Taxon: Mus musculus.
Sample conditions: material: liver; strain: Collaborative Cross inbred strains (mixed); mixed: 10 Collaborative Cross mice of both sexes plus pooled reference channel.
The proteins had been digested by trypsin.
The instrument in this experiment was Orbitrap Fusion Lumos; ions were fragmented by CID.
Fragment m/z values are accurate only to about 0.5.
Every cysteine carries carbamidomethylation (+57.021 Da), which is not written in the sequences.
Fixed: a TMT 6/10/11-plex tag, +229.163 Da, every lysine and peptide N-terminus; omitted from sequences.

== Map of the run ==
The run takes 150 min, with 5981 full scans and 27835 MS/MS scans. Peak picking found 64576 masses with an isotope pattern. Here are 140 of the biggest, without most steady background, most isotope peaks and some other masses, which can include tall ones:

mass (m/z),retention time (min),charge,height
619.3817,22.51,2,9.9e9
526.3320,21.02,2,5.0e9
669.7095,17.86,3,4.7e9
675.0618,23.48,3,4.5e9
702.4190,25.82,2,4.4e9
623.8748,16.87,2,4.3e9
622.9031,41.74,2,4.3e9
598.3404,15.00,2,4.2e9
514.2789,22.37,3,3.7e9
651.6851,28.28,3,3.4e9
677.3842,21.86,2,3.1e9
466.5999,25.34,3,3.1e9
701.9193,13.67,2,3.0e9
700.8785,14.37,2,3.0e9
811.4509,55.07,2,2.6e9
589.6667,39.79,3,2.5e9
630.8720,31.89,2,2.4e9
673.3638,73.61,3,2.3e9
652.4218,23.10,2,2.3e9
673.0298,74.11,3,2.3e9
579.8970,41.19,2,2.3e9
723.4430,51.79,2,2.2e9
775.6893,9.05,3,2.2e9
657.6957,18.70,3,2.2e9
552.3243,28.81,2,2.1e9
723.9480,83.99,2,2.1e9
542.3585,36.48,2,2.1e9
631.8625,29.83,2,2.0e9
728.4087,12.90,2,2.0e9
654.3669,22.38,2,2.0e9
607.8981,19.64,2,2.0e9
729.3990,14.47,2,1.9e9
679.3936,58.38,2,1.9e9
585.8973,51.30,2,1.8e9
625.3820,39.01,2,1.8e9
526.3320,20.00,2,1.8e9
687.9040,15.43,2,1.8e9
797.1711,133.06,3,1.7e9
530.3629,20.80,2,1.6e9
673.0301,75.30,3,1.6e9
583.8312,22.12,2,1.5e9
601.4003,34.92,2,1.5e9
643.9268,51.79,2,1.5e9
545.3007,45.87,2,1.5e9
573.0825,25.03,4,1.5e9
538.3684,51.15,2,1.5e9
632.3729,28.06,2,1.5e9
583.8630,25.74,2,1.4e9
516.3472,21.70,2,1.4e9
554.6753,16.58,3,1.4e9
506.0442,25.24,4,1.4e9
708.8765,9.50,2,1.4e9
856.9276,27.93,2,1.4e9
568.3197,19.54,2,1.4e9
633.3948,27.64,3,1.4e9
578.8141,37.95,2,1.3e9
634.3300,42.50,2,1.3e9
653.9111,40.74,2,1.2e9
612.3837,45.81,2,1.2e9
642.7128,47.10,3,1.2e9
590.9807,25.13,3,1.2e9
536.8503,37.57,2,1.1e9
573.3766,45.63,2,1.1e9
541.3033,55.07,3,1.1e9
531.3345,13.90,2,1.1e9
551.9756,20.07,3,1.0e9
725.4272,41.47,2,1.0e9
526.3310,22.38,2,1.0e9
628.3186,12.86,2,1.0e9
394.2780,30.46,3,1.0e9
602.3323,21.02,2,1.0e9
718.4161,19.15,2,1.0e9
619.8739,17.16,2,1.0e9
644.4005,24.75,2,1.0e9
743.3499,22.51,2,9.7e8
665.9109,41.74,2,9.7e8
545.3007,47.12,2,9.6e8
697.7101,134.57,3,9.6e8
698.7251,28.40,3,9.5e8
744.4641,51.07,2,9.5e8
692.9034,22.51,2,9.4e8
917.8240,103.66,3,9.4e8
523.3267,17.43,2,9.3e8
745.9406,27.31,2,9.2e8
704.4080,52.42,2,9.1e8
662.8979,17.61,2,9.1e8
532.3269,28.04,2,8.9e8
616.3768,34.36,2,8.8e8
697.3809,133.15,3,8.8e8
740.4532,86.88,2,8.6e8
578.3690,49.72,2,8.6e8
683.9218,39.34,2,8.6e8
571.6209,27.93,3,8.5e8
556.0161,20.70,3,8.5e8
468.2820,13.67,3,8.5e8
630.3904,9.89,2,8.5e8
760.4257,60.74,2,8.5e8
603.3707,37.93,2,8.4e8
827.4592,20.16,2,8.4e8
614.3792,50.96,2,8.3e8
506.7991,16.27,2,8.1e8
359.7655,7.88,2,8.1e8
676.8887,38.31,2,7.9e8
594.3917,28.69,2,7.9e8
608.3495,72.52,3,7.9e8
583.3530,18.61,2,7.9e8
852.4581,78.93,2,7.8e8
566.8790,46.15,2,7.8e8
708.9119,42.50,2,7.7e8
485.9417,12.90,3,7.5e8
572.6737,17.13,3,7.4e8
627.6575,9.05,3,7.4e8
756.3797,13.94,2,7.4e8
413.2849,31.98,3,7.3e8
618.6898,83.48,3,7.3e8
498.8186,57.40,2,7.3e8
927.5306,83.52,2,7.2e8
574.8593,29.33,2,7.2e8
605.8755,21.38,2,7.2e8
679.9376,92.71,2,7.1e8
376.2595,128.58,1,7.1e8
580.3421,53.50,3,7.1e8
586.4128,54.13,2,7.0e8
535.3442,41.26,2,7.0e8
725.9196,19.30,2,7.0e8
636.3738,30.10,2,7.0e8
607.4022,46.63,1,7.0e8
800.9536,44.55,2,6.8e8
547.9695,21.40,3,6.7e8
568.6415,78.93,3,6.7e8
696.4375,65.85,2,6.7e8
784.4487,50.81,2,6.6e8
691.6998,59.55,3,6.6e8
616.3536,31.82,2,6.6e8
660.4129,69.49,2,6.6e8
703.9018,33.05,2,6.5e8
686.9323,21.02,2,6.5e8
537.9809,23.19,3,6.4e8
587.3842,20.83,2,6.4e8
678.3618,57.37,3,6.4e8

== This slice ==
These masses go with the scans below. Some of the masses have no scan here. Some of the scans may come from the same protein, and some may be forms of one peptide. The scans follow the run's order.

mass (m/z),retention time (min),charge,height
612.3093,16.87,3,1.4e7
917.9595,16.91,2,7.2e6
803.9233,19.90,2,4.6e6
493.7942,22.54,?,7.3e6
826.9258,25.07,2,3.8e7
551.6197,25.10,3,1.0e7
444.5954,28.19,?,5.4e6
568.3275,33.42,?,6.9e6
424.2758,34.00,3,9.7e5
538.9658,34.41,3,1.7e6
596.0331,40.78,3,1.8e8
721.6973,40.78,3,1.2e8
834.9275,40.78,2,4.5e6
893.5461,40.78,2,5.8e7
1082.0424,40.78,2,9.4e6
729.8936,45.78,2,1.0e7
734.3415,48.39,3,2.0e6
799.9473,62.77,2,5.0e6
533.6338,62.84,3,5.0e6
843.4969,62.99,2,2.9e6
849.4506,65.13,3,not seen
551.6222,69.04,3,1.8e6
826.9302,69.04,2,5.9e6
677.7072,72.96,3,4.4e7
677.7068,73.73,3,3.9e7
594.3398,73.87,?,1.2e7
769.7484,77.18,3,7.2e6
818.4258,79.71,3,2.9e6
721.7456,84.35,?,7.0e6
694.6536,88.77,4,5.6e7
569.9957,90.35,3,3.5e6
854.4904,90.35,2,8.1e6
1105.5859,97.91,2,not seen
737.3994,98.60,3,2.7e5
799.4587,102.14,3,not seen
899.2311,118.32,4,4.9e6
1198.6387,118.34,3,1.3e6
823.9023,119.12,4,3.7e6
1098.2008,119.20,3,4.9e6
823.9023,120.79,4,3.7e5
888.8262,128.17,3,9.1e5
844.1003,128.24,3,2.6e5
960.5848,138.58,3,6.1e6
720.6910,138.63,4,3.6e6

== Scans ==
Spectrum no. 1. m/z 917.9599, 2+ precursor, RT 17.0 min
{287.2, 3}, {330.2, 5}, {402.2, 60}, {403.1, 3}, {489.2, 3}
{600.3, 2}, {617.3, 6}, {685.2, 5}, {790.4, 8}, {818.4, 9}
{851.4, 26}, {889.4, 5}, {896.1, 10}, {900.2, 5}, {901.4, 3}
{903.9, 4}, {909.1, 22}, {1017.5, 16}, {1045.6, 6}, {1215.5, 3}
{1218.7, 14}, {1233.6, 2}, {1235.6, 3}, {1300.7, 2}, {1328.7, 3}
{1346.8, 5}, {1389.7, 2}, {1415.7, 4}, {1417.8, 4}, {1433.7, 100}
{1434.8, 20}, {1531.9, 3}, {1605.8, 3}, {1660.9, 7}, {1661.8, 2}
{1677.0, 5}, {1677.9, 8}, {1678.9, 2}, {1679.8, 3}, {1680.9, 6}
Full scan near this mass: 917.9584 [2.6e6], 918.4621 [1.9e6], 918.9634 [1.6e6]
Candidate: GDPTW[Dioxidation]VQSTIANER
ID confidence: 0.90
Protein: Sulfotransferase 2A8 (Sult2a8, Q8BGL3)
Fragment annotation:
- 402.2: b2
- 403.1: b2 13C
- 489.2: y4
- 600.3: b4
- 818.4: b5
- 889.4: a6
- 909.1: p-H2O²⁺
- 1017.5: y9
- 1045.6: b7
- 1215.5: b9-H2O
- 1218.7: y10-NH3
- 1233.6: b9
- 1235.6: y10
- 1328.7: b10-H2O
- 1346.8: b10
- 1389.7: a11
- 1415.7: y12-H2O
- 1417.8: b11
- 1433.7: y12
- 1434.8: y12 13C
- 1531.9: b12
- 1660.9: b13
- 1661.8: b13 13C

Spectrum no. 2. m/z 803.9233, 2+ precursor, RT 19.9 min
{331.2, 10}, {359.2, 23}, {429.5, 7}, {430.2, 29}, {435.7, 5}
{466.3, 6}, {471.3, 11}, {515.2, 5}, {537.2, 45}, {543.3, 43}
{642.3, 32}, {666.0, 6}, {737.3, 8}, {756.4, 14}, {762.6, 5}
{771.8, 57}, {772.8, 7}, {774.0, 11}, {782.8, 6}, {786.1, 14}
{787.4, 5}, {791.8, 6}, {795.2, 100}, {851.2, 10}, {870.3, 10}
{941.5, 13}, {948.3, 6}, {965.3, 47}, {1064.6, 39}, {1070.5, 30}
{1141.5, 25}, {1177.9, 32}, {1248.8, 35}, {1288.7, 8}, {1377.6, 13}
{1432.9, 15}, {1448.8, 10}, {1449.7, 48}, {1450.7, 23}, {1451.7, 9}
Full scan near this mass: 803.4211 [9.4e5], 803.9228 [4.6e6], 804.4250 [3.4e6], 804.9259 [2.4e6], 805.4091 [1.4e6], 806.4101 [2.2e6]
Candidate: EALVNNAEAFSGR
ID confidence: 0.99
Protein: a variant or close relative of Cytochrome P450 2B9 (Cyp2b9, P12790)
Fragment annotation:
- 331.2: a1
- 359.2: b1
- 430.2: b2
- 466.3: y4
- 515.2: a3
- 537.2: y5
- 543.3: b3
- 642.3: b4
- 737.3: y7
- 756.4: b5
- 795.2: p-H2O²⁺
- 851.2: y8
- 870.3: b6
- 941.5: b7
- 948.3: y9-NH3
- 965.3: y9
- 1064.6: y10
- 1070.5: b8
- 1141.5: b9
- 1177.9: y11
- 1248.8: y12
- 1288.7: b10
- 1432.9: b12

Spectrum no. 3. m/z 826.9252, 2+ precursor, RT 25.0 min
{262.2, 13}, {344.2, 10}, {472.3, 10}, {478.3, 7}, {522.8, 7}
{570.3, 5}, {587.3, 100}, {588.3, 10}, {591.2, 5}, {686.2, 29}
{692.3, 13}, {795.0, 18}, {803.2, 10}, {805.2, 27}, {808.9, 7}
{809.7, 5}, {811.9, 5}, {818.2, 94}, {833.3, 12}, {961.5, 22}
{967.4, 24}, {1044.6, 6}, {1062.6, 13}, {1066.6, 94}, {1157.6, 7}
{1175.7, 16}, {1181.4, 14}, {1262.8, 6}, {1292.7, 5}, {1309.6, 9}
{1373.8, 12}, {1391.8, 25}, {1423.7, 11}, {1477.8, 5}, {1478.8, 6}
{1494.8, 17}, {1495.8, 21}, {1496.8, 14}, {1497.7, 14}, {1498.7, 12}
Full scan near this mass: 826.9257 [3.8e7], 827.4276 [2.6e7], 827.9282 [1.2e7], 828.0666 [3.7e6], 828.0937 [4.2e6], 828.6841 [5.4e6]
Candidate: NQDVFQTLSESR
ID confidence: 0.99
Protein: Molybdenum cofactor sulfurase (Mocos, Q14CH1)
Fragment annotation:
- 262.2: y2
- 344.2: b1
- 472.3: b2
- 478.3: y4
- 570.3: b3-NH3
- 587.3: b3
- 588.3: b3 13C
- 686.2: b4
- 692.3: y6
- 818.2: p-H2O²⁺
- 833.3: b5
- 961.5: b6
- 967.4: y8
- 1044.6: b7-H2O
- 1062.6: b7
- 1066.6: y9
- 1157.6: b8-H2O
- 1175.7: b8
- 1181.4: y10
- 1262.8: b9
- 1292.7: y11-NH3
- 1309.6: y11
- 1373.8: b10-H2O
- 1391.8: b10
- 1478.8: b11

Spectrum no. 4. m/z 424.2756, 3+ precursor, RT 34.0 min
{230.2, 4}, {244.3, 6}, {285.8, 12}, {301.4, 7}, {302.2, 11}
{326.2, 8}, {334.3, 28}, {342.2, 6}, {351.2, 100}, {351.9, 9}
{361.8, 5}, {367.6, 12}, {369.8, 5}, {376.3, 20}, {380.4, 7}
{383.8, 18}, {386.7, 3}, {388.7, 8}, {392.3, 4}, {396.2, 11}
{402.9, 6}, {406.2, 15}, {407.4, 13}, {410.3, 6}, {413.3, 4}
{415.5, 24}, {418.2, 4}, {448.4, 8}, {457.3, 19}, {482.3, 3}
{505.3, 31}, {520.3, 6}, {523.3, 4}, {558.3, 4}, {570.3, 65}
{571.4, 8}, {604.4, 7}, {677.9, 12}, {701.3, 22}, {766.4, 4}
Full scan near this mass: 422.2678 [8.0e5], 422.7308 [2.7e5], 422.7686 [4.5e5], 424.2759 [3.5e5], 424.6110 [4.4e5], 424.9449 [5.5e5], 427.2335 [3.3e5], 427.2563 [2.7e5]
Candidate: NILPVEK
ID confidence: 0.99
Protein: Acyl-coenzyme A amino acid N-acyltransferase 2 (Acnat2, Q8BGG9) (or a close relative)
Fragment annotation:
- 285.8: b3²⁺
- 334.3: b4²⁺
- 342.2: y4-H2O²⁺
- 351.2: y4²⁺
- 376.3: y1
- 383.8: b5²⁺
- 448.4: b6²⁺
- 457.3: b2
- 505.3: y2
- 570.3: b3
- 571.4: b3 13C
- 604.4: y3
- 701.3: y4
- 766.4: b5

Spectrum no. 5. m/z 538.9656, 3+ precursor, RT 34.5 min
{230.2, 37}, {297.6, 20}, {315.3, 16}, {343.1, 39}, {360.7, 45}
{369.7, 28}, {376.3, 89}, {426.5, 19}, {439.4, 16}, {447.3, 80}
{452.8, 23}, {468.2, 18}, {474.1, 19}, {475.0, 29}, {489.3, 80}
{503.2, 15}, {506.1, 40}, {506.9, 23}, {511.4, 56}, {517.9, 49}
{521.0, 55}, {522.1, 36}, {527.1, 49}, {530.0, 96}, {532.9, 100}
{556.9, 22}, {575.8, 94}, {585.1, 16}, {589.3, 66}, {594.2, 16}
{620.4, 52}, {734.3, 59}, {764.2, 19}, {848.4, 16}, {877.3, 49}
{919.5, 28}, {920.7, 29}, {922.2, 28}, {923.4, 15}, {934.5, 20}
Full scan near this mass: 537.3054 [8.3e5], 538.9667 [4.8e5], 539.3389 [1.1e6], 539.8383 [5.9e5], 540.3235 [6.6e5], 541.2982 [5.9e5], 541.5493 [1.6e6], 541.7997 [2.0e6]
Candidate: LEEYLGSM[Oxidation]AK
ID confidence: 0.99
Protein: Exocyst complex component 7 (Exoc7, O35250)
Fragment annotation:
- 297.6: y3²⁺
- 315.3: a1
- 343.1: b1
- 369.7: y5²⁺
- 376.3: y1
- 426.5: y6²⁺
- 439.4: b5²⁺
- 447.3: y2
- 468.2: b6²⁺
- 511.4: b7²⁺
- 532.9: p-H2O³⁺
- 575.8: b8-H2O²⁺
- 585.1: b8²⁺
- 594.2: y3
- 620.4: b9²⁺
- 764.2: b4
- 877.3: b5
- 934.5: b6

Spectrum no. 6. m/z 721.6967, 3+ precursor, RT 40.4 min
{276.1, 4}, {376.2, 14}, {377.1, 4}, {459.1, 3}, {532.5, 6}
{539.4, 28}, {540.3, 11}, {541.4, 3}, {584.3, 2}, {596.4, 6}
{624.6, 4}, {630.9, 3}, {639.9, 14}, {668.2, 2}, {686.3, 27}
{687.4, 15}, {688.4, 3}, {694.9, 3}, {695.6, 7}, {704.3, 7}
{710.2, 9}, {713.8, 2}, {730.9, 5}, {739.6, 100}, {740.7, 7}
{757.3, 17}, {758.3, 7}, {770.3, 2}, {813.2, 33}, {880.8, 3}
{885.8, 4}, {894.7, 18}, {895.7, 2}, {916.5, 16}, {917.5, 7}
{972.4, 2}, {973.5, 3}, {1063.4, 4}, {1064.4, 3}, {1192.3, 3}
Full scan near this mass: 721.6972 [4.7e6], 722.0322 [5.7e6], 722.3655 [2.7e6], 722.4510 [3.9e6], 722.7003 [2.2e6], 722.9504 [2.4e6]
Candidate: DENDNVFQSQAFYK
ID confidence: 0.99
Protein: Acyl-coenzyme A amino acid N-acyltransferase 2 (Acnat2, Q8BGG9) (or a close relative)
Fragment annotation:
- 376.2: y1
- 377.1: y1 13C
- 539.4: y2
- 540.3: y2 13C
- 596.4: b8²⁺
- 624.6: y8²⁺
- 630.9: b9-H2O²⁺
- 639.9: b9²⁺
- 686.3: y3
- 687.4: y3 13C
- 694.9: b10-H2O²⁺
- 739.6: b11²⁺
- 757.3: y4
- 758.3: y4 13C
- 813.2: b12²⁺
- 894.7: b13²⁺
- 916.5: b6
- 917.5: b6 13C
- 972.4: y6
- 1063.4: b7
- 1064.4: b7 13C

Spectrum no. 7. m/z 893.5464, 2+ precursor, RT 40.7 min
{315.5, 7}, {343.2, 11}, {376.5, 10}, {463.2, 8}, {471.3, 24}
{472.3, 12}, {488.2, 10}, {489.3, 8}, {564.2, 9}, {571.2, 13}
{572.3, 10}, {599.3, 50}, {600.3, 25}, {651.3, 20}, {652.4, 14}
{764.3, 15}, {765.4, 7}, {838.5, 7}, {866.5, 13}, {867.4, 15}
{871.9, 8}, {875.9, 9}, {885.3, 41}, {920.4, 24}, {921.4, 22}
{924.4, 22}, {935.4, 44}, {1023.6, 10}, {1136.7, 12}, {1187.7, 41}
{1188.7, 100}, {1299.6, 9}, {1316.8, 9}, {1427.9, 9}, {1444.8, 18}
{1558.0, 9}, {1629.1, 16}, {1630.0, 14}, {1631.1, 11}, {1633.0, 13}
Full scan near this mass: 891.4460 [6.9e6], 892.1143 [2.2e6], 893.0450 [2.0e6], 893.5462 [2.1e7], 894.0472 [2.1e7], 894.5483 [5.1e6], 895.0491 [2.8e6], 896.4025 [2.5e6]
Candidate: IQQPGIGVISTSK
ID confidence: 0.99
Protein: Acyl-coenzyme A amino acid N-acyltransferase 2 (Acnat2, Q8BGG9) (or a close relative)
Fragment annotation:
- 343.2: b1
- 463.2: y2
- 471.3: b2
- 564.2: y3
- 571.2: a3
- 599.3: b3
- 600.3: b3 13C
- 651.3: y4
- 764.3: y5
- 765.4: y5 13C
- 838.5: a6
- 866.5: b6
- 885.3: p-NH3²⁺
- 920.4: y7
- 1187.7: y10

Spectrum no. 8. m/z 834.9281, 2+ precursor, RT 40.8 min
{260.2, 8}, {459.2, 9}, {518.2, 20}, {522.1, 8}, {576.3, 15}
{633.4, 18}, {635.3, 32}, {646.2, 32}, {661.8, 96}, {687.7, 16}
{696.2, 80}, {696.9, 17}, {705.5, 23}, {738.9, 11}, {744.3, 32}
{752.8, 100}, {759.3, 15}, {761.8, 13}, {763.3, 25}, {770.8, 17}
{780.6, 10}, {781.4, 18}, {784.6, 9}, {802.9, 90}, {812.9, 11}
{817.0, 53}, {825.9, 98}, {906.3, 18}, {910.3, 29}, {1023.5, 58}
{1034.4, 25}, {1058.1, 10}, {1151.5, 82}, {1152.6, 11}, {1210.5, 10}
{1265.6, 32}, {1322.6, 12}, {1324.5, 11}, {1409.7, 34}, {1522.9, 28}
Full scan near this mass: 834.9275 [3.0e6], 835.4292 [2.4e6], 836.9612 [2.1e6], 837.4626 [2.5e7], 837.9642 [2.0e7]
Candidate: EYLQM[Oxidation]LQNGSLQ
ID confidence: 0.99
Protein: Cysteine--tRNA ligase, cytoplasmic (Cars1, Q9ER72)
Fragment annotation:
- 260.2: y2
- 518.2: y5
- 522.1: b2
- 635.3: b3
- 646.2: y6
- 759.3: y7
- 763.3: b4
- 825.9: p-H2O²⁺
- 906.3: y8
- 910.3: b5
- 1023.5: b6
- 1034.4: y9
- 1151.5: b7
- 1152.6: b7 13C
- 1265.6: b8
- 1322.6: b9
- 1409.7: b10

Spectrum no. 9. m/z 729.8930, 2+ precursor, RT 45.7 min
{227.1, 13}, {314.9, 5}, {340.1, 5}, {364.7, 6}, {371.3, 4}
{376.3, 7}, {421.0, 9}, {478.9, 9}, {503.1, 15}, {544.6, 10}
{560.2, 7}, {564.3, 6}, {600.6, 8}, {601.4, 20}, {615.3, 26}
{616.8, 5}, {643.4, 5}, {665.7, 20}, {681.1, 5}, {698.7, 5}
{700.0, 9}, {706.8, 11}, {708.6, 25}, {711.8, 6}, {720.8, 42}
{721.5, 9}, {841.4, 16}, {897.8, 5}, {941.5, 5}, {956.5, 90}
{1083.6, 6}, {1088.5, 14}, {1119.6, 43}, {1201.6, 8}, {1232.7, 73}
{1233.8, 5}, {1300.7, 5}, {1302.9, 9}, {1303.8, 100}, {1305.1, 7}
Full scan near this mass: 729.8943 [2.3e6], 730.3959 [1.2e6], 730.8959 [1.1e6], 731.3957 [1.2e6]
Candidate: QQELLDYIAH
ID confidence: 0.99
Protein: Cytochrome P450 2B9 (Cyp2b9, P12790)
Fragment annotation:
- 227.1: y2
- 340.1: y3
- 503.1: y4
- 615.3: b3
- 720.8: p-H2O²⁺
- 841.4: b5
- 956.5: b6
- 1083.6: y9-H2O
- 1119.6: b7
- 1232.7: b8
- 1233.8: b8 13C
- 1303.8: b9

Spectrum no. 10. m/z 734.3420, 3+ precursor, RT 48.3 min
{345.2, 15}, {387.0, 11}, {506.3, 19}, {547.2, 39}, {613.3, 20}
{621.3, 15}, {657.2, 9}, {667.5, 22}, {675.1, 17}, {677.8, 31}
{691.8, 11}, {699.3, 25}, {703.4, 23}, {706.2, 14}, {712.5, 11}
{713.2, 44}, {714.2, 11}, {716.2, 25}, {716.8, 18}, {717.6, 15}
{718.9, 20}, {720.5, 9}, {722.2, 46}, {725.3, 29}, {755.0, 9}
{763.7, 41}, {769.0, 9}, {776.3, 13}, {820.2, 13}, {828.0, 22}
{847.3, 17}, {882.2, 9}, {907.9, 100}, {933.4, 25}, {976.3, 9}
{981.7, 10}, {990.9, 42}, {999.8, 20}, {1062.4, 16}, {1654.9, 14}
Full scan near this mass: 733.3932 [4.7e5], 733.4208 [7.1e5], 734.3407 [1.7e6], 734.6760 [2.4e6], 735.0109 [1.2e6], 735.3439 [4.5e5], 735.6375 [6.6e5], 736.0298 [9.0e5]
Candidate: YIPCGIEYEATQCPSPS
ID confidence: 0.99
Protein: UDP-glucuronosyltransferase (Ugt1a5, B2RT14)
Fragment annotation:
- 387.0: y4
- 506.3: b2
- 547.2: y5
- 613.3: b8²⁺
- 657.2: y6-H2O
- 675.1: y6
- 677.8: b9²⁺
- 713.2: b10²⁺
- 755.0: b11-H2O²⁺
- 763.7: b11²⁺
- 776.3: y7
- 820.2: b5
- 828.0: b12²⁺
- 847.3: y8
- 907.9: b13²⁺
- 933.4: b6
- 976.3: y9
- 990.9: b15-H2O²⁺
- 999.8: b15²⁺
- 1062.4: b7
- 1654.9: b12

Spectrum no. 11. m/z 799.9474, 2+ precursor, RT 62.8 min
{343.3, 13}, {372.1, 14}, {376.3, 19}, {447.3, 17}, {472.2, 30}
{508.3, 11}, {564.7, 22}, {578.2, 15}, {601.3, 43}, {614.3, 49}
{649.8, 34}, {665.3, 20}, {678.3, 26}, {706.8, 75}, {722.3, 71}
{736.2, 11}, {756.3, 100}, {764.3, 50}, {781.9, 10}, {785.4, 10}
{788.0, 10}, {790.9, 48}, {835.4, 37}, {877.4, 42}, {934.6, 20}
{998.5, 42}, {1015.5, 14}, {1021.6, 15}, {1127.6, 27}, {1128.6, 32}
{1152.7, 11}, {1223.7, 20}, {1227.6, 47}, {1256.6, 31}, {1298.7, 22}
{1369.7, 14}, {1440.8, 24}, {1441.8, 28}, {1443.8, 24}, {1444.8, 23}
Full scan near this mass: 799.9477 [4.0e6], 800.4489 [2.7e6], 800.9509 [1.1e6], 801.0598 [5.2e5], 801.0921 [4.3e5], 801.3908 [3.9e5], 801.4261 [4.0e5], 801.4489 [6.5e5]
Compared with scan 5, this peptide measures about 15.99 Da lighter. Recurring here: that scan's b1, b4, b5, b6, y1 and y2. Shifted by that mass: scan 5's y3 to 578.2.
Candidate: LEEYLGSMAK
ID confidence: 0.99
Protein: Exocyst complex component 7 (Exoc7, O35250)
Fragment annotation:
- 343.3: b1
- 376.3: y1
- 447.3: y2
- 472.2: b2
- 564.7: y8²⁺
- 578.2: y3
- 601.3: b3
- 665.3: y4
- 722.3: y5
- 764.3: b4
- 790.9: p-H2O²⁺
- 835.4: y6
- 877.4: b5
- 934.6: b6
- 998.5: y7
- 1021.6: b7
- 1127.6: y8
- 1223.7: b9
- 1256.6: y9

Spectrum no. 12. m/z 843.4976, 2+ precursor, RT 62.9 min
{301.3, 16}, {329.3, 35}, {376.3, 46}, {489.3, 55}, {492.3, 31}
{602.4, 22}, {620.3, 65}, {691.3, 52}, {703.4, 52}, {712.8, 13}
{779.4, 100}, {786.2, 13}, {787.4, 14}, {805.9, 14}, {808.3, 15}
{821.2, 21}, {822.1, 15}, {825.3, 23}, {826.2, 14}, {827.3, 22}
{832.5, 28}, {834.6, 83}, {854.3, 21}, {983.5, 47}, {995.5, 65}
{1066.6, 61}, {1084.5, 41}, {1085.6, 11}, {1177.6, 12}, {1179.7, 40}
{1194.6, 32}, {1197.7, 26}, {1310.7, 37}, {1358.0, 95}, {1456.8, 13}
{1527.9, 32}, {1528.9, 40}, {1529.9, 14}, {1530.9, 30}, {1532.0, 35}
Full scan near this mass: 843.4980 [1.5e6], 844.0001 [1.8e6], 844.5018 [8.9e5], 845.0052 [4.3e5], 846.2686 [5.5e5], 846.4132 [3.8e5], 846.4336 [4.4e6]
Candidate: VYQAYETILK
ID confidence: 0.99
Protein: AP-1 complex subunit beta-1 (Ap1b1, O35643)
Fragment annotation:
- 301.3: a1
- 329.3: b1
- 376.3: y1
- 489.3: y2
- 492.3: b2
- 602.4: y3
- 620.3: b3
- 691.3: b4
- 703.4: y4
- 832.5: y5
- 834.6: p-H2O²⁺
- 854.3: b5
- 983.5: b6
- 995.5: y6
- 1066.6: y7
- 1084.5: b7
- 1085.6: b7 13C
- 1177.6: y8-NH3
- 1179.7: b8-H2O
- 1194.6: y8
- 1197.7: b8
- 1310.7: b9

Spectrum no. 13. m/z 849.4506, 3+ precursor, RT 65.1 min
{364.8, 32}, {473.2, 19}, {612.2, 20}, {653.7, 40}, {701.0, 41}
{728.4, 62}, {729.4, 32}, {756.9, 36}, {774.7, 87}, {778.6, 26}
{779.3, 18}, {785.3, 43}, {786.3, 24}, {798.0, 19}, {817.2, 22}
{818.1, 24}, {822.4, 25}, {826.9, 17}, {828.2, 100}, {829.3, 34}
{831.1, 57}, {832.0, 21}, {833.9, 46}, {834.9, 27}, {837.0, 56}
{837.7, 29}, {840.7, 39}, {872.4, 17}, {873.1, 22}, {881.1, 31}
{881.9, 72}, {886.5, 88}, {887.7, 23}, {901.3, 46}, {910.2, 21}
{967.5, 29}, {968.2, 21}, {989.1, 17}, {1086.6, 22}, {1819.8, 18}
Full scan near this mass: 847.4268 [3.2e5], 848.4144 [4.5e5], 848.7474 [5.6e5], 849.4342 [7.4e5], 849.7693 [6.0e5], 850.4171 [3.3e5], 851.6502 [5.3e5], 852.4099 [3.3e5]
Candidate: ATAPVSFNYYGM[Oxidation]ITGPPASK
ID confidence: 0.90
Protein: BRO1 domain-containing protein BROX (Brox, Q8K2Q7)
Fragment annotation:
- 364.8: y5²⁺
- 473.2: b3
- 701.0: b11²⁺
- 728.4: y5
- 729.4: y5 13C
- 774.7: b12²⁺
- 785.3: y6
- 786.3: y6 13C
- 822.4: y13²⁺
- 831.1: b13²⁺
- 872.4: b14-H2O²⁺
- 881.9: b14²⁺
- 886.5: y7
- 887.7: y7 13C
- 901.3: b15-H2O²⁺
- 910.2: b15²⁺
- 989.1: y16²⁺

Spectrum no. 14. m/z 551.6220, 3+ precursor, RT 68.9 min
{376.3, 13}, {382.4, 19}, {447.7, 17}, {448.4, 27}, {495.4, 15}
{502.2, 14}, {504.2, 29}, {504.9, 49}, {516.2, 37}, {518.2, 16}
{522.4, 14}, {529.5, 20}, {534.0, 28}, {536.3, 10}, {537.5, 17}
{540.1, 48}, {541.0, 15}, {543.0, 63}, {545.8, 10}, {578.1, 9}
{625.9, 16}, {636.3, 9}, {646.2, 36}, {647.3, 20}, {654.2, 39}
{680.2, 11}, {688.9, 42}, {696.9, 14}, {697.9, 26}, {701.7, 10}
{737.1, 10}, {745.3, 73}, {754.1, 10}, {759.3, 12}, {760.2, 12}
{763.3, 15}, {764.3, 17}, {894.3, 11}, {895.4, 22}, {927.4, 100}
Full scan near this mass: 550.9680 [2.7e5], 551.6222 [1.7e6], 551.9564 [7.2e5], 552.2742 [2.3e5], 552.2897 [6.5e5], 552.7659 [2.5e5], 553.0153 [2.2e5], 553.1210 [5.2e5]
Against scan 8, the neutral mass is about 16.00 Da lighter. Recurring here: that scan's b2, b4, y5, y6 and y7. Shifted by that mass: that scan's b5 to 894.3.
Candidate: EYLQMLQNGSLQ
ID confidence: 0.90
Protein: Cysteine--tRNA ligase, cytoplasmic (Cars1, Q9ER72)
Fragment annotation:
- 495.4: b6-H2O²⁺
- 504.2: b6²⁺ or b2-H2O
- 518.2: y5
- 522.4: b2
- 545.8: p-H2O³⁺
- 646.2: y6
- 647.3: y6 13C
- 654.2: b9²⁺
- 745.3: b4-H2O or b11-H2O²⁺
- 754.1: b11²⁺
- 759.3: y7
- 763.3: b4
- 894.3: b5

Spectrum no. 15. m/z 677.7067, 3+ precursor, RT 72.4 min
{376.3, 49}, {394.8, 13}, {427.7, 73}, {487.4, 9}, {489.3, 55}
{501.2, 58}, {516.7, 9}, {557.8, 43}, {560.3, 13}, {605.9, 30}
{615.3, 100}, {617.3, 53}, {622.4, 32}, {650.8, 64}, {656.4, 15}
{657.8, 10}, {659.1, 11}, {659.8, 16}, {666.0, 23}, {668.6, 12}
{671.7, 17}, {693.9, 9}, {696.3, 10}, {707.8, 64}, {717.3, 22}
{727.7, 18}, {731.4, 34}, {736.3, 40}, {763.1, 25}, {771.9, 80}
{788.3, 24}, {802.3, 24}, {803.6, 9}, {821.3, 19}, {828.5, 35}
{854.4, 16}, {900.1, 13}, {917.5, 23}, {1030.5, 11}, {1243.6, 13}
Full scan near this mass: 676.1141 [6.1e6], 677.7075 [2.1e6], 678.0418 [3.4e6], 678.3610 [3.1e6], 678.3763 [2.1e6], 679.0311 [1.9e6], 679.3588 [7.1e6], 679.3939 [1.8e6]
Candidate: FNPEHFLDANGALK
ID confidence: 0.99
Protein: Cytochrome P450 2B9 (Cyp2b9, P12790) (or a close relative)
Fragment annotation:
- 376.3: y1
- 427.7: b5²⁺
- 489.3: y2
- 501.2: b6²⁺
- 557.8: b7²⁺
- 560.3: y3
- 615.3: b8²⁺
- 617.3: y4
- 650.8: b9²⁺
- 657.8: y10²⁺
- 671.7: p-H2O³⁺
- 707.8: b10²⁺
- 717.3: b4
- 731.4: y5
- 736.3: b11²⁺
- 771.9: b12²⁺
- 802.3: y6
- 828.5: b13²⁺
- 854.4: b5
- 917.5: y7
- 1030.5: y8

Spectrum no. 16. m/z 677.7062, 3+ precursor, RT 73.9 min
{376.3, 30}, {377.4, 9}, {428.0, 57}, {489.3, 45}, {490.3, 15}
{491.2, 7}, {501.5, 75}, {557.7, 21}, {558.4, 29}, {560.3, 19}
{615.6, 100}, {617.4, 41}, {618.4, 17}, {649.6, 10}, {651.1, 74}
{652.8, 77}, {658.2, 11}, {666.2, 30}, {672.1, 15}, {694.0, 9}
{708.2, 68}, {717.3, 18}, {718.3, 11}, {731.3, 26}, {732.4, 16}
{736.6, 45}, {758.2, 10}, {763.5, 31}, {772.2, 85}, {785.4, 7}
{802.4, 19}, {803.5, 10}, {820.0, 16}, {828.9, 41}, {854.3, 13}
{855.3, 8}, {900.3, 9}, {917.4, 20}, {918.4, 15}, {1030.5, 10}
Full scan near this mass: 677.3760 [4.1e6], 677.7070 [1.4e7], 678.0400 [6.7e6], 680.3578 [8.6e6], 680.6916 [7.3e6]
Same precursor as scan 15, but 2 min later. The peaks in common include scan 15's y2, y3, y4, y5, y6, y7, y8 and y10²⁺.
Candidate: FNPEHFLDANGALK
ID confidence: 0.99
Protein: Cytochrome P450 2B9 (Cyp2b9, P12790) (or a close relative)
Fragment annotation:
- 376.3: y1
- 377.4: y1 13C
- 428.0: b5²⁺
- 489.3: y2
- 490.3: y2 13C
- 491.2: b2
- 501.5: b6²⁺
- 557.7: b7²⁺
- 560.3: y3
- 615.6: b8²⁺
- 617.4: y4
- 618.4: y4 13C
- 651.1: b9²⁺
- 658.2: y10²⁺
- 708.2: b10²⁺
- 717.3: b4
- 731.3: y5
- 732.4: y5 13C
- 736.6: b11²⁺
- 772.2: b12²⁺
- 785.4: y6-NH3
- 802.4: y6
- 803.5: y6 13C
- 828.9: b13²⁺
- 854.3: b5
- 855.3: b5 13C
- 917.4: y7
- 1030.5: y8

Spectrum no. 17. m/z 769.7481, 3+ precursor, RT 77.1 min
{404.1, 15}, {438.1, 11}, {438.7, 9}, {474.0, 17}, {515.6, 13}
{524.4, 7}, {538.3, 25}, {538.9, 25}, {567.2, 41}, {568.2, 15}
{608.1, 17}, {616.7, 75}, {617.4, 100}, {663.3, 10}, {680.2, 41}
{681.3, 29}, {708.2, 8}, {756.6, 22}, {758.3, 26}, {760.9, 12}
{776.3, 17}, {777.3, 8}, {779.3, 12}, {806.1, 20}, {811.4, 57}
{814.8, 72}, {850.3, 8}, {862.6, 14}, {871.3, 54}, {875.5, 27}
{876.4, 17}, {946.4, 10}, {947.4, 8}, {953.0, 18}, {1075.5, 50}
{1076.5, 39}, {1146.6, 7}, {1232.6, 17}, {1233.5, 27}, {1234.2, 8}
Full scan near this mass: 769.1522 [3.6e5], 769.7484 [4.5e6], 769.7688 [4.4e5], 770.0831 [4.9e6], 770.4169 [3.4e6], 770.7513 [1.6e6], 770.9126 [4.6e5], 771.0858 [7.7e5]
Candidate: TNAFLVATNAPQAVLYNDR
ID confidence: 0.99
Protein: cGMP-inhibited 3',5'-cyclic phosphodiesterase 3B (Pde3b, Q61409)
Fragment annotation:
- 404.1: y3
- 524.4: b8²⁺
- 538.3: y9²⁺
- 567.2: y4
- 568.2: y4 13C
- 616.7: b10²⁺
- 663.3: b4
- 680.2: y5
- 708.2: y13-NH3²⁺ or y13-H2O²⁺
- 758.3: b5-H2O or y14-NH3²⁺
- 776.3: b5
- 777.3: b5 13C
- 779.3: y6
- 814.8: b14²⁺
- 850.3: y7
- 871.3: b15²⁺
- 875.5: b6
- 876.4: b6 13C
- 946.4: b7
- 953.0: b16²⁺
- 1075.5: y9
- 1076.5: y9 13C
- 1146.6: y10
- 1232.6: b10

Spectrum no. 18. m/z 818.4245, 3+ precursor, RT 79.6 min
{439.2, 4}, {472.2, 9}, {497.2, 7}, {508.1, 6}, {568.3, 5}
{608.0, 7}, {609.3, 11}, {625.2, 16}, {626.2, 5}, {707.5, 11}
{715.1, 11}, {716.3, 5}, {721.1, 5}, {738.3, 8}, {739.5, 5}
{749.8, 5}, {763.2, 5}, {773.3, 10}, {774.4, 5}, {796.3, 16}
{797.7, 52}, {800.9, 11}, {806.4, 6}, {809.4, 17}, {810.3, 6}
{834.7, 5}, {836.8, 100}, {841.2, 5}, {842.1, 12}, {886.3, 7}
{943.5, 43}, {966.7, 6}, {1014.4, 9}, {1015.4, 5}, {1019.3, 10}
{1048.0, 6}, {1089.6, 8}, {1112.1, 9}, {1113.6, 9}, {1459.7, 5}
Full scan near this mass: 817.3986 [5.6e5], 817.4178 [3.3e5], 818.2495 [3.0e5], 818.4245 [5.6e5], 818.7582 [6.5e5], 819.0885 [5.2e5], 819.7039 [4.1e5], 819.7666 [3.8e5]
Candidate: LTEAELGAVTDEWALGAHQGR
ID confidence: 0.99
Protein: Coiled-coil domain-containing protein 117 (Ccdc117, Q6PB51)
Fragment annotation:
- 472.2: b7²⁺
- 497.2: y4
- 568.3: y5
- 608.0: b10²⁺
- 625.2: y6
- 738.3: y7
- 773.3: b5
- 774.4: b5 13C
- 809.4: y8
- 810.3: y8 13C
- 886.3: b6
- 943.5: b7 or b16²⁺
- 1014.4: b8
- 1015.4: b8 13C
- 1113.6: b9

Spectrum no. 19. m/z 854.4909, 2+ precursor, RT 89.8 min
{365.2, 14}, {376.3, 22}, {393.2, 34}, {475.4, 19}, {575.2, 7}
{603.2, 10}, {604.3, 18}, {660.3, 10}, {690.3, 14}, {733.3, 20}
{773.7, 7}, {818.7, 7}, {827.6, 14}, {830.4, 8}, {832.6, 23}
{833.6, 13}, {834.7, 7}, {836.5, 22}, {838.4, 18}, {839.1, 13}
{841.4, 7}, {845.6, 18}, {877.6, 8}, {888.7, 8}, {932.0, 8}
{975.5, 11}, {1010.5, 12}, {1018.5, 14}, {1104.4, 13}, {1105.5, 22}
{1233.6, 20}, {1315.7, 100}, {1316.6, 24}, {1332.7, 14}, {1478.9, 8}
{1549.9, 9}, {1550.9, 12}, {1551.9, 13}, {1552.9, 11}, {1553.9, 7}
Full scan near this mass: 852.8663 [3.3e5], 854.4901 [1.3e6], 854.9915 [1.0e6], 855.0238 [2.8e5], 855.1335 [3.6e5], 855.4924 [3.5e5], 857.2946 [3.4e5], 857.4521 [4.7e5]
Candidate: YPLSWVEEVK
ID confidence: 0.99
Protein: Molybdenum cofactor sulfurase (Mocos, Q14CH1)
Fragment annotation:
- 365.2: a1
- 376.3: y1
- 393.2: b1
- 475.4: y2
- 575.2: a3
- 603.2: b3
- 604.3: y3
- 690.3: b4
- 733.3: y4
- 832.6: y5
- 833.6: y5 13C
- 845.6: p-H2O²⁺
- 975.5: b6
- 1018.5: y6
- 1105.5: y7
- 1233.6: b8
- 1315.7: y9
- 1316.6: y9 13C
- 1332.7: b9

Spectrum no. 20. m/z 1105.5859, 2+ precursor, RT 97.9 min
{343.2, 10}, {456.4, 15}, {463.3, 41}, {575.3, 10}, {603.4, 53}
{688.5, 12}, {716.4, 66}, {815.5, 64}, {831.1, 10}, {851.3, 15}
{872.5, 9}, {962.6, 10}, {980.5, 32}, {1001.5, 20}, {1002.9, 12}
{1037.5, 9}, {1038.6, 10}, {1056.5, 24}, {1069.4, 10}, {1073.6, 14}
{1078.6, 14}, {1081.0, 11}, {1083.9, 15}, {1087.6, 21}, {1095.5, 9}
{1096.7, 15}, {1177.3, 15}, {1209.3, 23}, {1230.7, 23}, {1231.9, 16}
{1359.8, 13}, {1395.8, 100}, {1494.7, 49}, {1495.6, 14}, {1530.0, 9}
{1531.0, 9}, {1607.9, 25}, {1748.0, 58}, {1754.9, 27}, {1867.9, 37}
Candidate: ILFIVGENDECLDSK
ID confidence: 0.90
Protein: Acyl-coenzyme A amino acid N-acyltransferase 2 (Acnat2, Q8BGG9)
Fragment annotation:
- 343.2: b1
- 456.4: b2
- 463.3: y2
- 575.3: a3
- 603.4: b3
- 688.5: a4
- 716.4: b4
- 815.5: b5
- 851.3: y5
- 872.5: b6
- 980.5: y6
- 1001.5: b7
- 1078.6: y7-NH3
- 1087.6: a8
- 1095.5: y7
- 1096.7: p-H2O²⁺
- 1209.3: y8
- 1230.7: b9
- 1359.8: b10
- 1395.8: y10
- 1494.7: y11
- 1495.6: y11 13C
- 1607.9: y12
- 1748.0: b13
- 1754.9: y13
- 1867.9: y14

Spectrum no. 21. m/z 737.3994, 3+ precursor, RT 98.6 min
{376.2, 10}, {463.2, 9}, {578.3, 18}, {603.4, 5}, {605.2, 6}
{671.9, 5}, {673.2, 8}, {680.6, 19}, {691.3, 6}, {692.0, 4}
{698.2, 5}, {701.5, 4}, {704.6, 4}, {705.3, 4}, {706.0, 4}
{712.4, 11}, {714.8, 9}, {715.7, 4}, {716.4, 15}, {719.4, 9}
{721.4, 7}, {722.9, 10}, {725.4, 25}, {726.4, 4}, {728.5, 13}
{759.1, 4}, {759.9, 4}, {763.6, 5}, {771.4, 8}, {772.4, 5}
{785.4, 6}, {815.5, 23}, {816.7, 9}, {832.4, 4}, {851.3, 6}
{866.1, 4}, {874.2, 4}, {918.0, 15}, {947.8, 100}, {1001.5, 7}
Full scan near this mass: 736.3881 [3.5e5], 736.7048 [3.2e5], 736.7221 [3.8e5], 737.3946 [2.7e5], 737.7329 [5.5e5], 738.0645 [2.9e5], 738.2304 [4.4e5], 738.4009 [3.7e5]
The same neutral mass as scan 20, at another charge. Shared peaks include scan 20's b3, b4, b5, b7, y2 and y5.
Candidate: ILFIVGENDECLDSK
ID confidence: 0.99
Protein: Acyl-coenzyme A amino acid N-acyltransferase 2 (Acnat2, Q8BGG9)
Fragment annotation:
- 376.2: y1
- 463.2: y2
- 578.3: y3
- 603.4: b3
- 605.2: y8²⁺
- 680.6: b10²⁺
- 691.3: y4
- 698.2: y10²⁺
- 716.4: b4
- 815.5: b5
- 816.7: b5 13C
- 851.3: y5
- 918.0: b14²⁺
- 1001.5: b7

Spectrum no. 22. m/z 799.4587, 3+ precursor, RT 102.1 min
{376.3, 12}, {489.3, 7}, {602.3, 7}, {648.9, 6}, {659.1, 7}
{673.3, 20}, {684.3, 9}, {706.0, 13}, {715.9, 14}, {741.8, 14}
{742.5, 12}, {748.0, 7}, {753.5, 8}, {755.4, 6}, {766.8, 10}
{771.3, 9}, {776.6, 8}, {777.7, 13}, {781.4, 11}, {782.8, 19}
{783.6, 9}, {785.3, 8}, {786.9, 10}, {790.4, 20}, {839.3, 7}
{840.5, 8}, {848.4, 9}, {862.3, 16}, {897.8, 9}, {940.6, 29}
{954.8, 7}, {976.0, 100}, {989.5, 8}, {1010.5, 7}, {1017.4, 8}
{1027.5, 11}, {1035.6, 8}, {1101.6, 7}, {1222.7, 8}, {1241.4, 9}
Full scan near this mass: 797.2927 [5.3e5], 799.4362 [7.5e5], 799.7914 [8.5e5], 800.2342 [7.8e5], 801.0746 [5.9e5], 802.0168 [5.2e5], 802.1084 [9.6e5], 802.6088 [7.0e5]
Candidate: LPGFQTLDHEDQIALLK
ID confidence: 0.99
Protein: Bile acid receptor (Nr1h4, Q60641)
Fragment annotation:
- 376.3: y1
- 489.3: y2
- 602.3: y3
- 648.9: y9²⁺
- 673.3: y4
- 684.3: b10²⁺
- 706.0: y10²⁺
- 741.8: b11²⁺
- 753.5: y11-H2O²⁺
- 755.4: b5-NH3
- 862.3: b13²⁺
- 897.8: b14²⁺ or y6-NH3
- 954.8: b15²⁺
- 1027.5: y16²⁺
- 1101.6: b8

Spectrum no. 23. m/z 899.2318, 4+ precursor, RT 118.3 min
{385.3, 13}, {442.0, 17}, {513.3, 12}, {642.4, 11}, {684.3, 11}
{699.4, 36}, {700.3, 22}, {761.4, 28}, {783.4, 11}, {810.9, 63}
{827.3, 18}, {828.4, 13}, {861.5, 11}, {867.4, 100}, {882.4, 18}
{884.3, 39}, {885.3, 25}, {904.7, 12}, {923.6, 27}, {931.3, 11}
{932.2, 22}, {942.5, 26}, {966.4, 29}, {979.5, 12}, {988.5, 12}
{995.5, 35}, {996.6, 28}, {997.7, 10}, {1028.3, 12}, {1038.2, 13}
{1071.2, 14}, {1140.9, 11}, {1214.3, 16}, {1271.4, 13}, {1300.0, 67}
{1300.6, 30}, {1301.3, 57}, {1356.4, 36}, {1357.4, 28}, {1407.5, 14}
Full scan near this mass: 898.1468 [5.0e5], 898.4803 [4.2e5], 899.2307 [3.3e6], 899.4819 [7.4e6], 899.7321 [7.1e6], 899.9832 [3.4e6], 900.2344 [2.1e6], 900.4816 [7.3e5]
Candidate: VLNQVVLPGEELVLPDHEDVDGLGGAGEQPLR
ID confidence: 0.90
Protein: Exosome complex component RRP40 (Exosc3, Q7TQK4)
Fragment annotation:
- 385.3: y3
- 442.0: b2 or b6²⁺
- 513.3: y4
- 642.4: y5
- 684.3: b4
- 699.4: y6
- 783.4: b5
- 827.3: y8
- 882.4: b6
- 884.3: y9
- 885.3: y9 13C
- 904.7: y26³⁺
- 931.3: y18²⁺
- 995.5: b7
- 1300.0: y25²⁺
- 1407.5: b11

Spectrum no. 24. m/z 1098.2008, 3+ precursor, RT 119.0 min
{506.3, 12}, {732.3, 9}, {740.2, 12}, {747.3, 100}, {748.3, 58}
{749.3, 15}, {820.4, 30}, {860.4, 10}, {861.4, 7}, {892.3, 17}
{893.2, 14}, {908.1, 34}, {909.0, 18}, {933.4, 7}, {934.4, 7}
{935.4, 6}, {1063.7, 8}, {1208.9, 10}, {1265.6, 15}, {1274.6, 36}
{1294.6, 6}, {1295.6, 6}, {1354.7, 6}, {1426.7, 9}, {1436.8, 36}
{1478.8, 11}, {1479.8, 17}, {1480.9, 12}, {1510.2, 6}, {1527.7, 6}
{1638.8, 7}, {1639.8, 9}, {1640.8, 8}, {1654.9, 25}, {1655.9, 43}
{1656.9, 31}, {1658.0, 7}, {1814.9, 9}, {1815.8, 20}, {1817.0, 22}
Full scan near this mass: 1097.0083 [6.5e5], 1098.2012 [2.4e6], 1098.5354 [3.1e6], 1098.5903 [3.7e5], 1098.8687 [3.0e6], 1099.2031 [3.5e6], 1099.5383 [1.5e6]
Compared with scan 10, this peptide measures about 1091.58 Da heavier. Recurring here: that scan's b2, b5, b6, b12 and b13²⁺. Shifted by that mass: scan 10's y4 to 1478.8 (y13 here), y5 to 1638.8 (y14 here).
Candidate: YIPCGIEYEATQCPSPSSYIPNLFTR
ID confidence: 0.90
Protein: UDP-glucuronosyltransferase (Ugt1a5, B2RT14)
Fragment annotation:
- 506.3: b2
- 740.2: y13²⁺
- 747.3: y6
- 748.3: y6 13C
- 820.4: b5
- 860.4: y7
- 861.4: y7 13C
- 908.1: b13²⁺
- 933.4: b6
- 1265.6: y22²⁺
- 1294.6: y11
- 1295.6: y11 13C
- 1354.7: b9
- 1426.7: b23-H2O²⁺
- 1478.8: y13
- 1638.8: y14
- 1654.9: b12
- 1814.9: b13

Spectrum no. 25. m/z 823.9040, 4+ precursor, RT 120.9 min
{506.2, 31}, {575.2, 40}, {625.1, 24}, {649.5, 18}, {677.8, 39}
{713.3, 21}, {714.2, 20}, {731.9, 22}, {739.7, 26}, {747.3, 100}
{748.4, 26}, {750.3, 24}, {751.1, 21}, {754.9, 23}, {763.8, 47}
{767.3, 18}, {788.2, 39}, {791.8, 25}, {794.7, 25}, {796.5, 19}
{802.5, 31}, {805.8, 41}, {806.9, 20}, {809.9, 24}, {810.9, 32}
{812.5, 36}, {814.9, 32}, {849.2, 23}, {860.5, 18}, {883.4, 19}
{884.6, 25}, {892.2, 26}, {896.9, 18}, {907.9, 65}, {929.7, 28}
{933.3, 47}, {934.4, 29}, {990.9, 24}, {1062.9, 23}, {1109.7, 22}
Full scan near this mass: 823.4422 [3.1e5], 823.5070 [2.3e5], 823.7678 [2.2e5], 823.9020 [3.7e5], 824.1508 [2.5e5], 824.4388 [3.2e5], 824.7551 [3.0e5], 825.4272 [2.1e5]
The same neutral mass as scan 24, in a different charge state, but 2 min later. Recurring here: scan 24's b2, b6, b13²⁺, y6, y7 and y13²⁺.
Candidate: YIPCGIEYEATQCPSPSSYIPNLFTR
ID confidence: 0.90
Protein: UDP-glucuronosyltransferase (Ugt1a5, B2RT14)
Fragment annotation:
- 506.2: b2
- 575.2: a3
- 739.7: y13²⁺
- 747.3: y6
- 748.4: y6 13C
- 860.5: y7
- 907.9: b13²⁺
- 933.3: b6
- 990.9: b15-H2O²⁺

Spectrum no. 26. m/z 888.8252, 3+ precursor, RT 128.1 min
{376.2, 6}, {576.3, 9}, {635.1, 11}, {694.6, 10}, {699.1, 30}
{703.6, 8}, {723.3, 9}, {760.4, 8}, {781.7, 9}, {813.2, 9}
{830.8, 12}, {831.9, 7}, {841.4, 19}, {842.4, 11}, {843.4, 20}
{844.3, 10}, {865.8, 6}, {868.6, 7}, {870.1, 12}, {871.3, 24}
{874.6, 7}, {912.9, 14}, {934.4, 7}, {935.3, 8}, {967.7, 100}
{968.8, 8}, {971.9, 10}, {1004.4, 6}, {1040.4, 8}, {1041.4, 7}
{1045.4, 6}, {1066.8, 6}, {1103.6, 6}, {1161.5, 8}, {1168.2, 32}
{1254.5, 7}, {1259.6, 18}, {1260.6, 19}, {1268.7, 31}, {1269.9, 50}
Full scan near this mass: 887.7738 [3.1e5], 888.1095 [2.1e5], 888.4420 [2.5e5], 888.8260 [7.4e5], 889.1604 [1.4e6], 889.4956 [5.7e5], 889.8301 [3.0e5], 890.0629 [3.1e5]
Candidate: TPALGGDYVGVHPMGLFFSLK
ID confidence: 0.99
Protein: Acyl-coenzyme A amino acid N-acyltransferase 2 (Acnat2, Q8BGG9) (or a close relative)
Fragment annotation:
- 376.2: y1
- 576.3: y3
- 635.1: y9²⁺
- 699.1: b12²⁺
- 703.6: y10²⁺
- 723.3: y4
- 781.7: y12²⁺
- 830.8: y13²⁺
- 841.4: b7
- 842.4: b7 13C
- 912.9: y14²⁺
- 971.9: b17²⁺
- 1004.4: b8
- 1040.4: y7
- 1041.4: y7 13C
- 1045.4: b18²⁺
- 1103.6: b9
- 1259.6: b11
- 1268.7: y9

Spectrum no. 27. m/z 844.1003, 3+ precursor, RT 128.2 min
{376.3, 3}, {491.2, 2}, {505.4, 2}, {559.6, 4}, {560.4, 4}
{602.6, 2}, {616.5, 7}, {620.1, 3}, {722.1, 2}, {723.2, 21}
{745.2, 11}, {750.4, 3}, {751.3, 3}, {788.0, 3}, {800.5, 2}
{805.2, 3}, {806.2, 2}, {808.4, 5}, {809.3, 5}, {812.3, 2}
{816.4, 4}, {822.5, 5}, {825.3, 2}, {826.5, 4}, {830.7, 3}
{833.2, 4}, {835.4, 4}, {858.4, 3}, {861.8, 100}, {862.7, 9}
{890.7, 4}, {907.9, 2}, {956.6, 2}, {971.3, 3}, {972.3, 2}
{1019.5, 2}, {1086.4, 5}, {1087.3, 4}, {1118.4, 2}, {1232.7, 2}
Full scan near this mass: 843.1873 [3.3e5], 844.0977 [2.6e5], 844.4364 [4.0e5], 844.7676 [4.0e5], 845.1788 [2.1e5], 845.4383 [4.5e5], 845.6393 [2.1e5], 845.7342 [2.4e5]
Candidate: AEDFIVDVINVDYGMEDK
ID confidence: 0.90
Protein: Deoxynucleoside triphosphate triphosphohydrolase SAMHD1 (Samhd1, Q60710)
Fragment annotation:
- 491.2: y2
- 616.5: b9²⁺
- 620.1: y3
- 723.2: b11²⁺
- 808.4: y5
- 861.8: b13²⁺
- 971.3: y6
- 972.3: y6 13C
- 1019.5: b7
- 1086.4: y7
- 1087.3: y7 13C
- 1118.4: b8

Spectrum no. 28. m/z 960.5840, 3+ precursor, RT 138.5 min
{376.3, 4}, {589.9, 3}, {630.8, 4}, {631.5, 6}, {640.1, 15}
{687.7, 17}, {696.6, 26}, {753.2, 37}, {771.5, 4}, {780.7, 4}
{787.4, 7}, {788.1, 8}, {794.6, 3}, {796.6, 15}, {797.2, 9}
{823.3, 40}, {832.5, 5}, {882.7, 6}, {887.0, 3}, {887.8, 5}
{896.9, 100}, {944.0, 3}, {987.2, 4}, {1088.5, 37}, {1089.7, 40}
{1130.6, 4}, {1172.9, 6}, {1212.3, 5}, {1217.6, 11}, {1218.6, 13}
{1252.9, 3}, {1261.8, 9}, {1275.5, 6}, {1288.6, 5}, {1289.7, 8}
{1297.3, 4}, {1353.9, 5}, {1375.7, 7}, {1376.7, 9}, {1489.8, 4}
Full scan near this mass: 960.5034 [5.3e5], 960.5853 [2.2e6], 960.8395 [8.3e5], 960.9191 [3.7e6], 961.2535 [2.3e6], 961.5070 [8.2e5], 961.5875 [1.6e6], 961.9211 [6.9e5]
Candidate: KLAPPLVTLLSAEPELQYVALR
ID confidence: 0.90
Protein: AP-1 complex subunit beta-1 (Ap1b1, O35643)
Fragment annotation:
- 640.1: b8²⁺
- 696.6: b9²⁺
- 753.2: b10²⁺
- 771.5: b3
- 796.6: b11²⁺
- 823.3: b12-H2O²⁺
- 896.9: b13²⁺
- 1088.5: y9
- 1217.6: y10
- 1288.6: y11
- 1375.7: y12

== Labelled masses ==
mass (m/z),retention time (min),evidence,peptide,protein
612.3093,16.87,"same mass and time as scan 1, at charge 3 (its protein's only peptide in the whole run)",GDPTW[Dioxidation]VQSTIANER,Sult2a8 (rests on one peptide)
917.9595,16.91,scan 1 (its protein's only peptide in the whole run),GDPTW[Dioxidation]VQSTIANER,Sult2a8 (rests on one peptide)
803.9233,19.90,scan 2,EALVNNAEAFSGR,a variant or close relative of Cyp2b9
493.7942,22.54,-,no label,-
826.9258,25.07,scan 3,NQDVFQTLSESR,Mocos
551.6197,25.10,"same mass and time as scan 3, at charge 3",NQDVFQTLSESR,Mocos
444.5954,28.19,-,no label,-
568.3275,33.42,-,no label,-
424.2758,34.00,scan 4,NILPVEK,Acnat2 (or a close relative)
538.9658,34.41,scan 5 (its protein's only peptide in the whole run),LEEYLGSM[Oxidation]AK,Exoc7 (rests on one peptide)
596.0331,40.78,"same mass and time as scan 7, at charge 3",IQQPGIGVISTSK,Acnat2 (or a close relative)
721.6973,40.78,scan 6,DENDNVFQSQAFYK,Acnat2 (or a close relative)
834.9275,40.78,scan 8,EYLQM[Oxidation]LQNGSLQ,Cars1
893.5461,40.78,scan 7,IQQPGIGVISTSK,Acnat2 (or a close relative)
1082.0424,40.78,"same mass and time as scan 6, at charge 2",DENDNVFQSQAFYK,Acnat2 (or a close relative)
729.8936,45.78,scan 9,QQELLDYIAH,Cyp2b9
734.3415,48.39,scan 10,YIPCGIEYEATQCPSPS,Ugt1a5
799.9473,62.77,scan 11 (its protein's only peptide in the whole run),LEEYLGSMAK,Exoc7 (rests on one peptide)
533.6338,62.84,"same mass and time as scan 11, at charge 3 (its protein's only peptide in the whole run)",LEEYLGSMAK,Exoc7 (rests on one peptide)
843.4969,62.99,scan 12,VYQAYETILK,Ap1b1
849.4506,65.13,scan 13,ATAPVSFNYYGM[Oxidation]ITGPPASK,Brox
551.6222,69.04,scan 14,EYLQMLQNGSLQ,Cars1
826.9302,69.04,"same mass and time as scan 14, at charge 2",EYLQMLQNGSLQ,Cars1
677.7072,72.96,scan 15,FNPEHFLDANGALK,Cyp2b9 (or a close relative)
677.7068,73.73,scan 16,FNPEHFLDANGALK,Cyp2b9 (or a close relative)
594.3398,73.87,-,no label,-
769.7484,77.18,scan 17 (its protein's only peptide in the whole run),TNAFLVATNAPQAVLYNDR,Pde3b (rests on one peptide)
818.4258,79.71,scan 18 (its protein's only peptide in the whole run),LTEAELGAVTDEWALGAHQGR,Ccdc117 (rests on one peptide)
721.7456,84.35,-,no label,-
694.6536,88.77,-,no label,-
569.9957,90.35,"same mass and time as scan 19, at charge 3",YPLSWVEEVK,Mocos
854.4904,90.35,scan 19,YPLSWVEEVK,Mocos
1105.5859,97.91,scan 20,ILFIVGENDECLDSK,Acnat2
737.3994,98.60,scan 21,ILFIVGENDECLDSK,Acnat2
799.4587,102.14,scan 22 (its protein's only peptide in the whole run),LPGFQTLDHEDQIALLK,Nr1h4 (rests on one peptide)
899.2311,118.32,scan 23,VLNQVVLPGEELVLPDHEDVDGLGGAGEQPLR,Exosc3
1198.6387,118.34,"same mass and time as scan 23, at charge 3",VLNQVVLPGEELVLPDHEDVDGLGGAGEQPLR,Exosc3
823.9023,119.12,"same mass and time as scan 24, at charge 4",YIPCGIEYEATQCPSPSSYIPNLFTR,Ugt1a5
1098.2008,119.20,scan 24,YIPCGIEYEATQCPSPSSYIPNLFTR,Ugt1a5
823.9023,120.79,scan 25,YIPCGIEYEATQCPSPSSYIPNLFTR,Ugt1a5
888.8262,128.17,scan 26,TPALGGDYVGVHPMGLFFSLK,Acnat2 (or a close relative)
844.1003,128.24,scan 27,AEDFIVDVINVDYGMEDK,Samhd1
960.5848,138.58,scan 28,KLAPPLVTLLSAEPELQYVALR,Ap1b1
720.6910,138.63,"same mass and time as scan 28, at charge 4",KLAPPLVTLLSAEPELQYVALR,Ap1b1

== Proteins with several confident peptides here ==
- Scans 2, 9, 15 and 16: 3 peptides of Cytochrome P450 2B9 (Cyp2b9, P12790) or of its close relatives.
- Scans 3 and 19: 2 peptides of Molybdenum cofactor sulfurase (Mocos, Q14CH1). These scans cover residues 211-220 and 812-823 of its 862 residues.
- Scans 4, 6, 7, 20, 21 and 26: 5 peptides of Acyl-coenzyme A amino acid N-acyltransferase 2 (Acnat2, Q8BGG9). These scans cover residues 39-52, 64-84, 224-236, 310-316 and 321-335 of its 420 residues. 4 of the peptides could also come from a close relative.
- Scans 10, 24 and 25: 2 peptides of UDP-glucuronosyltransferase (Ugt1a5, B2RT14). These scans cover residues 170-195 of its 529 residues.
- Scans 12 and 28: 2 peptides of AP-1 complex subunit beta-1 (Ap1b1, O35643). These scans cover residues 283-304 and 933-942 of its 943 residues.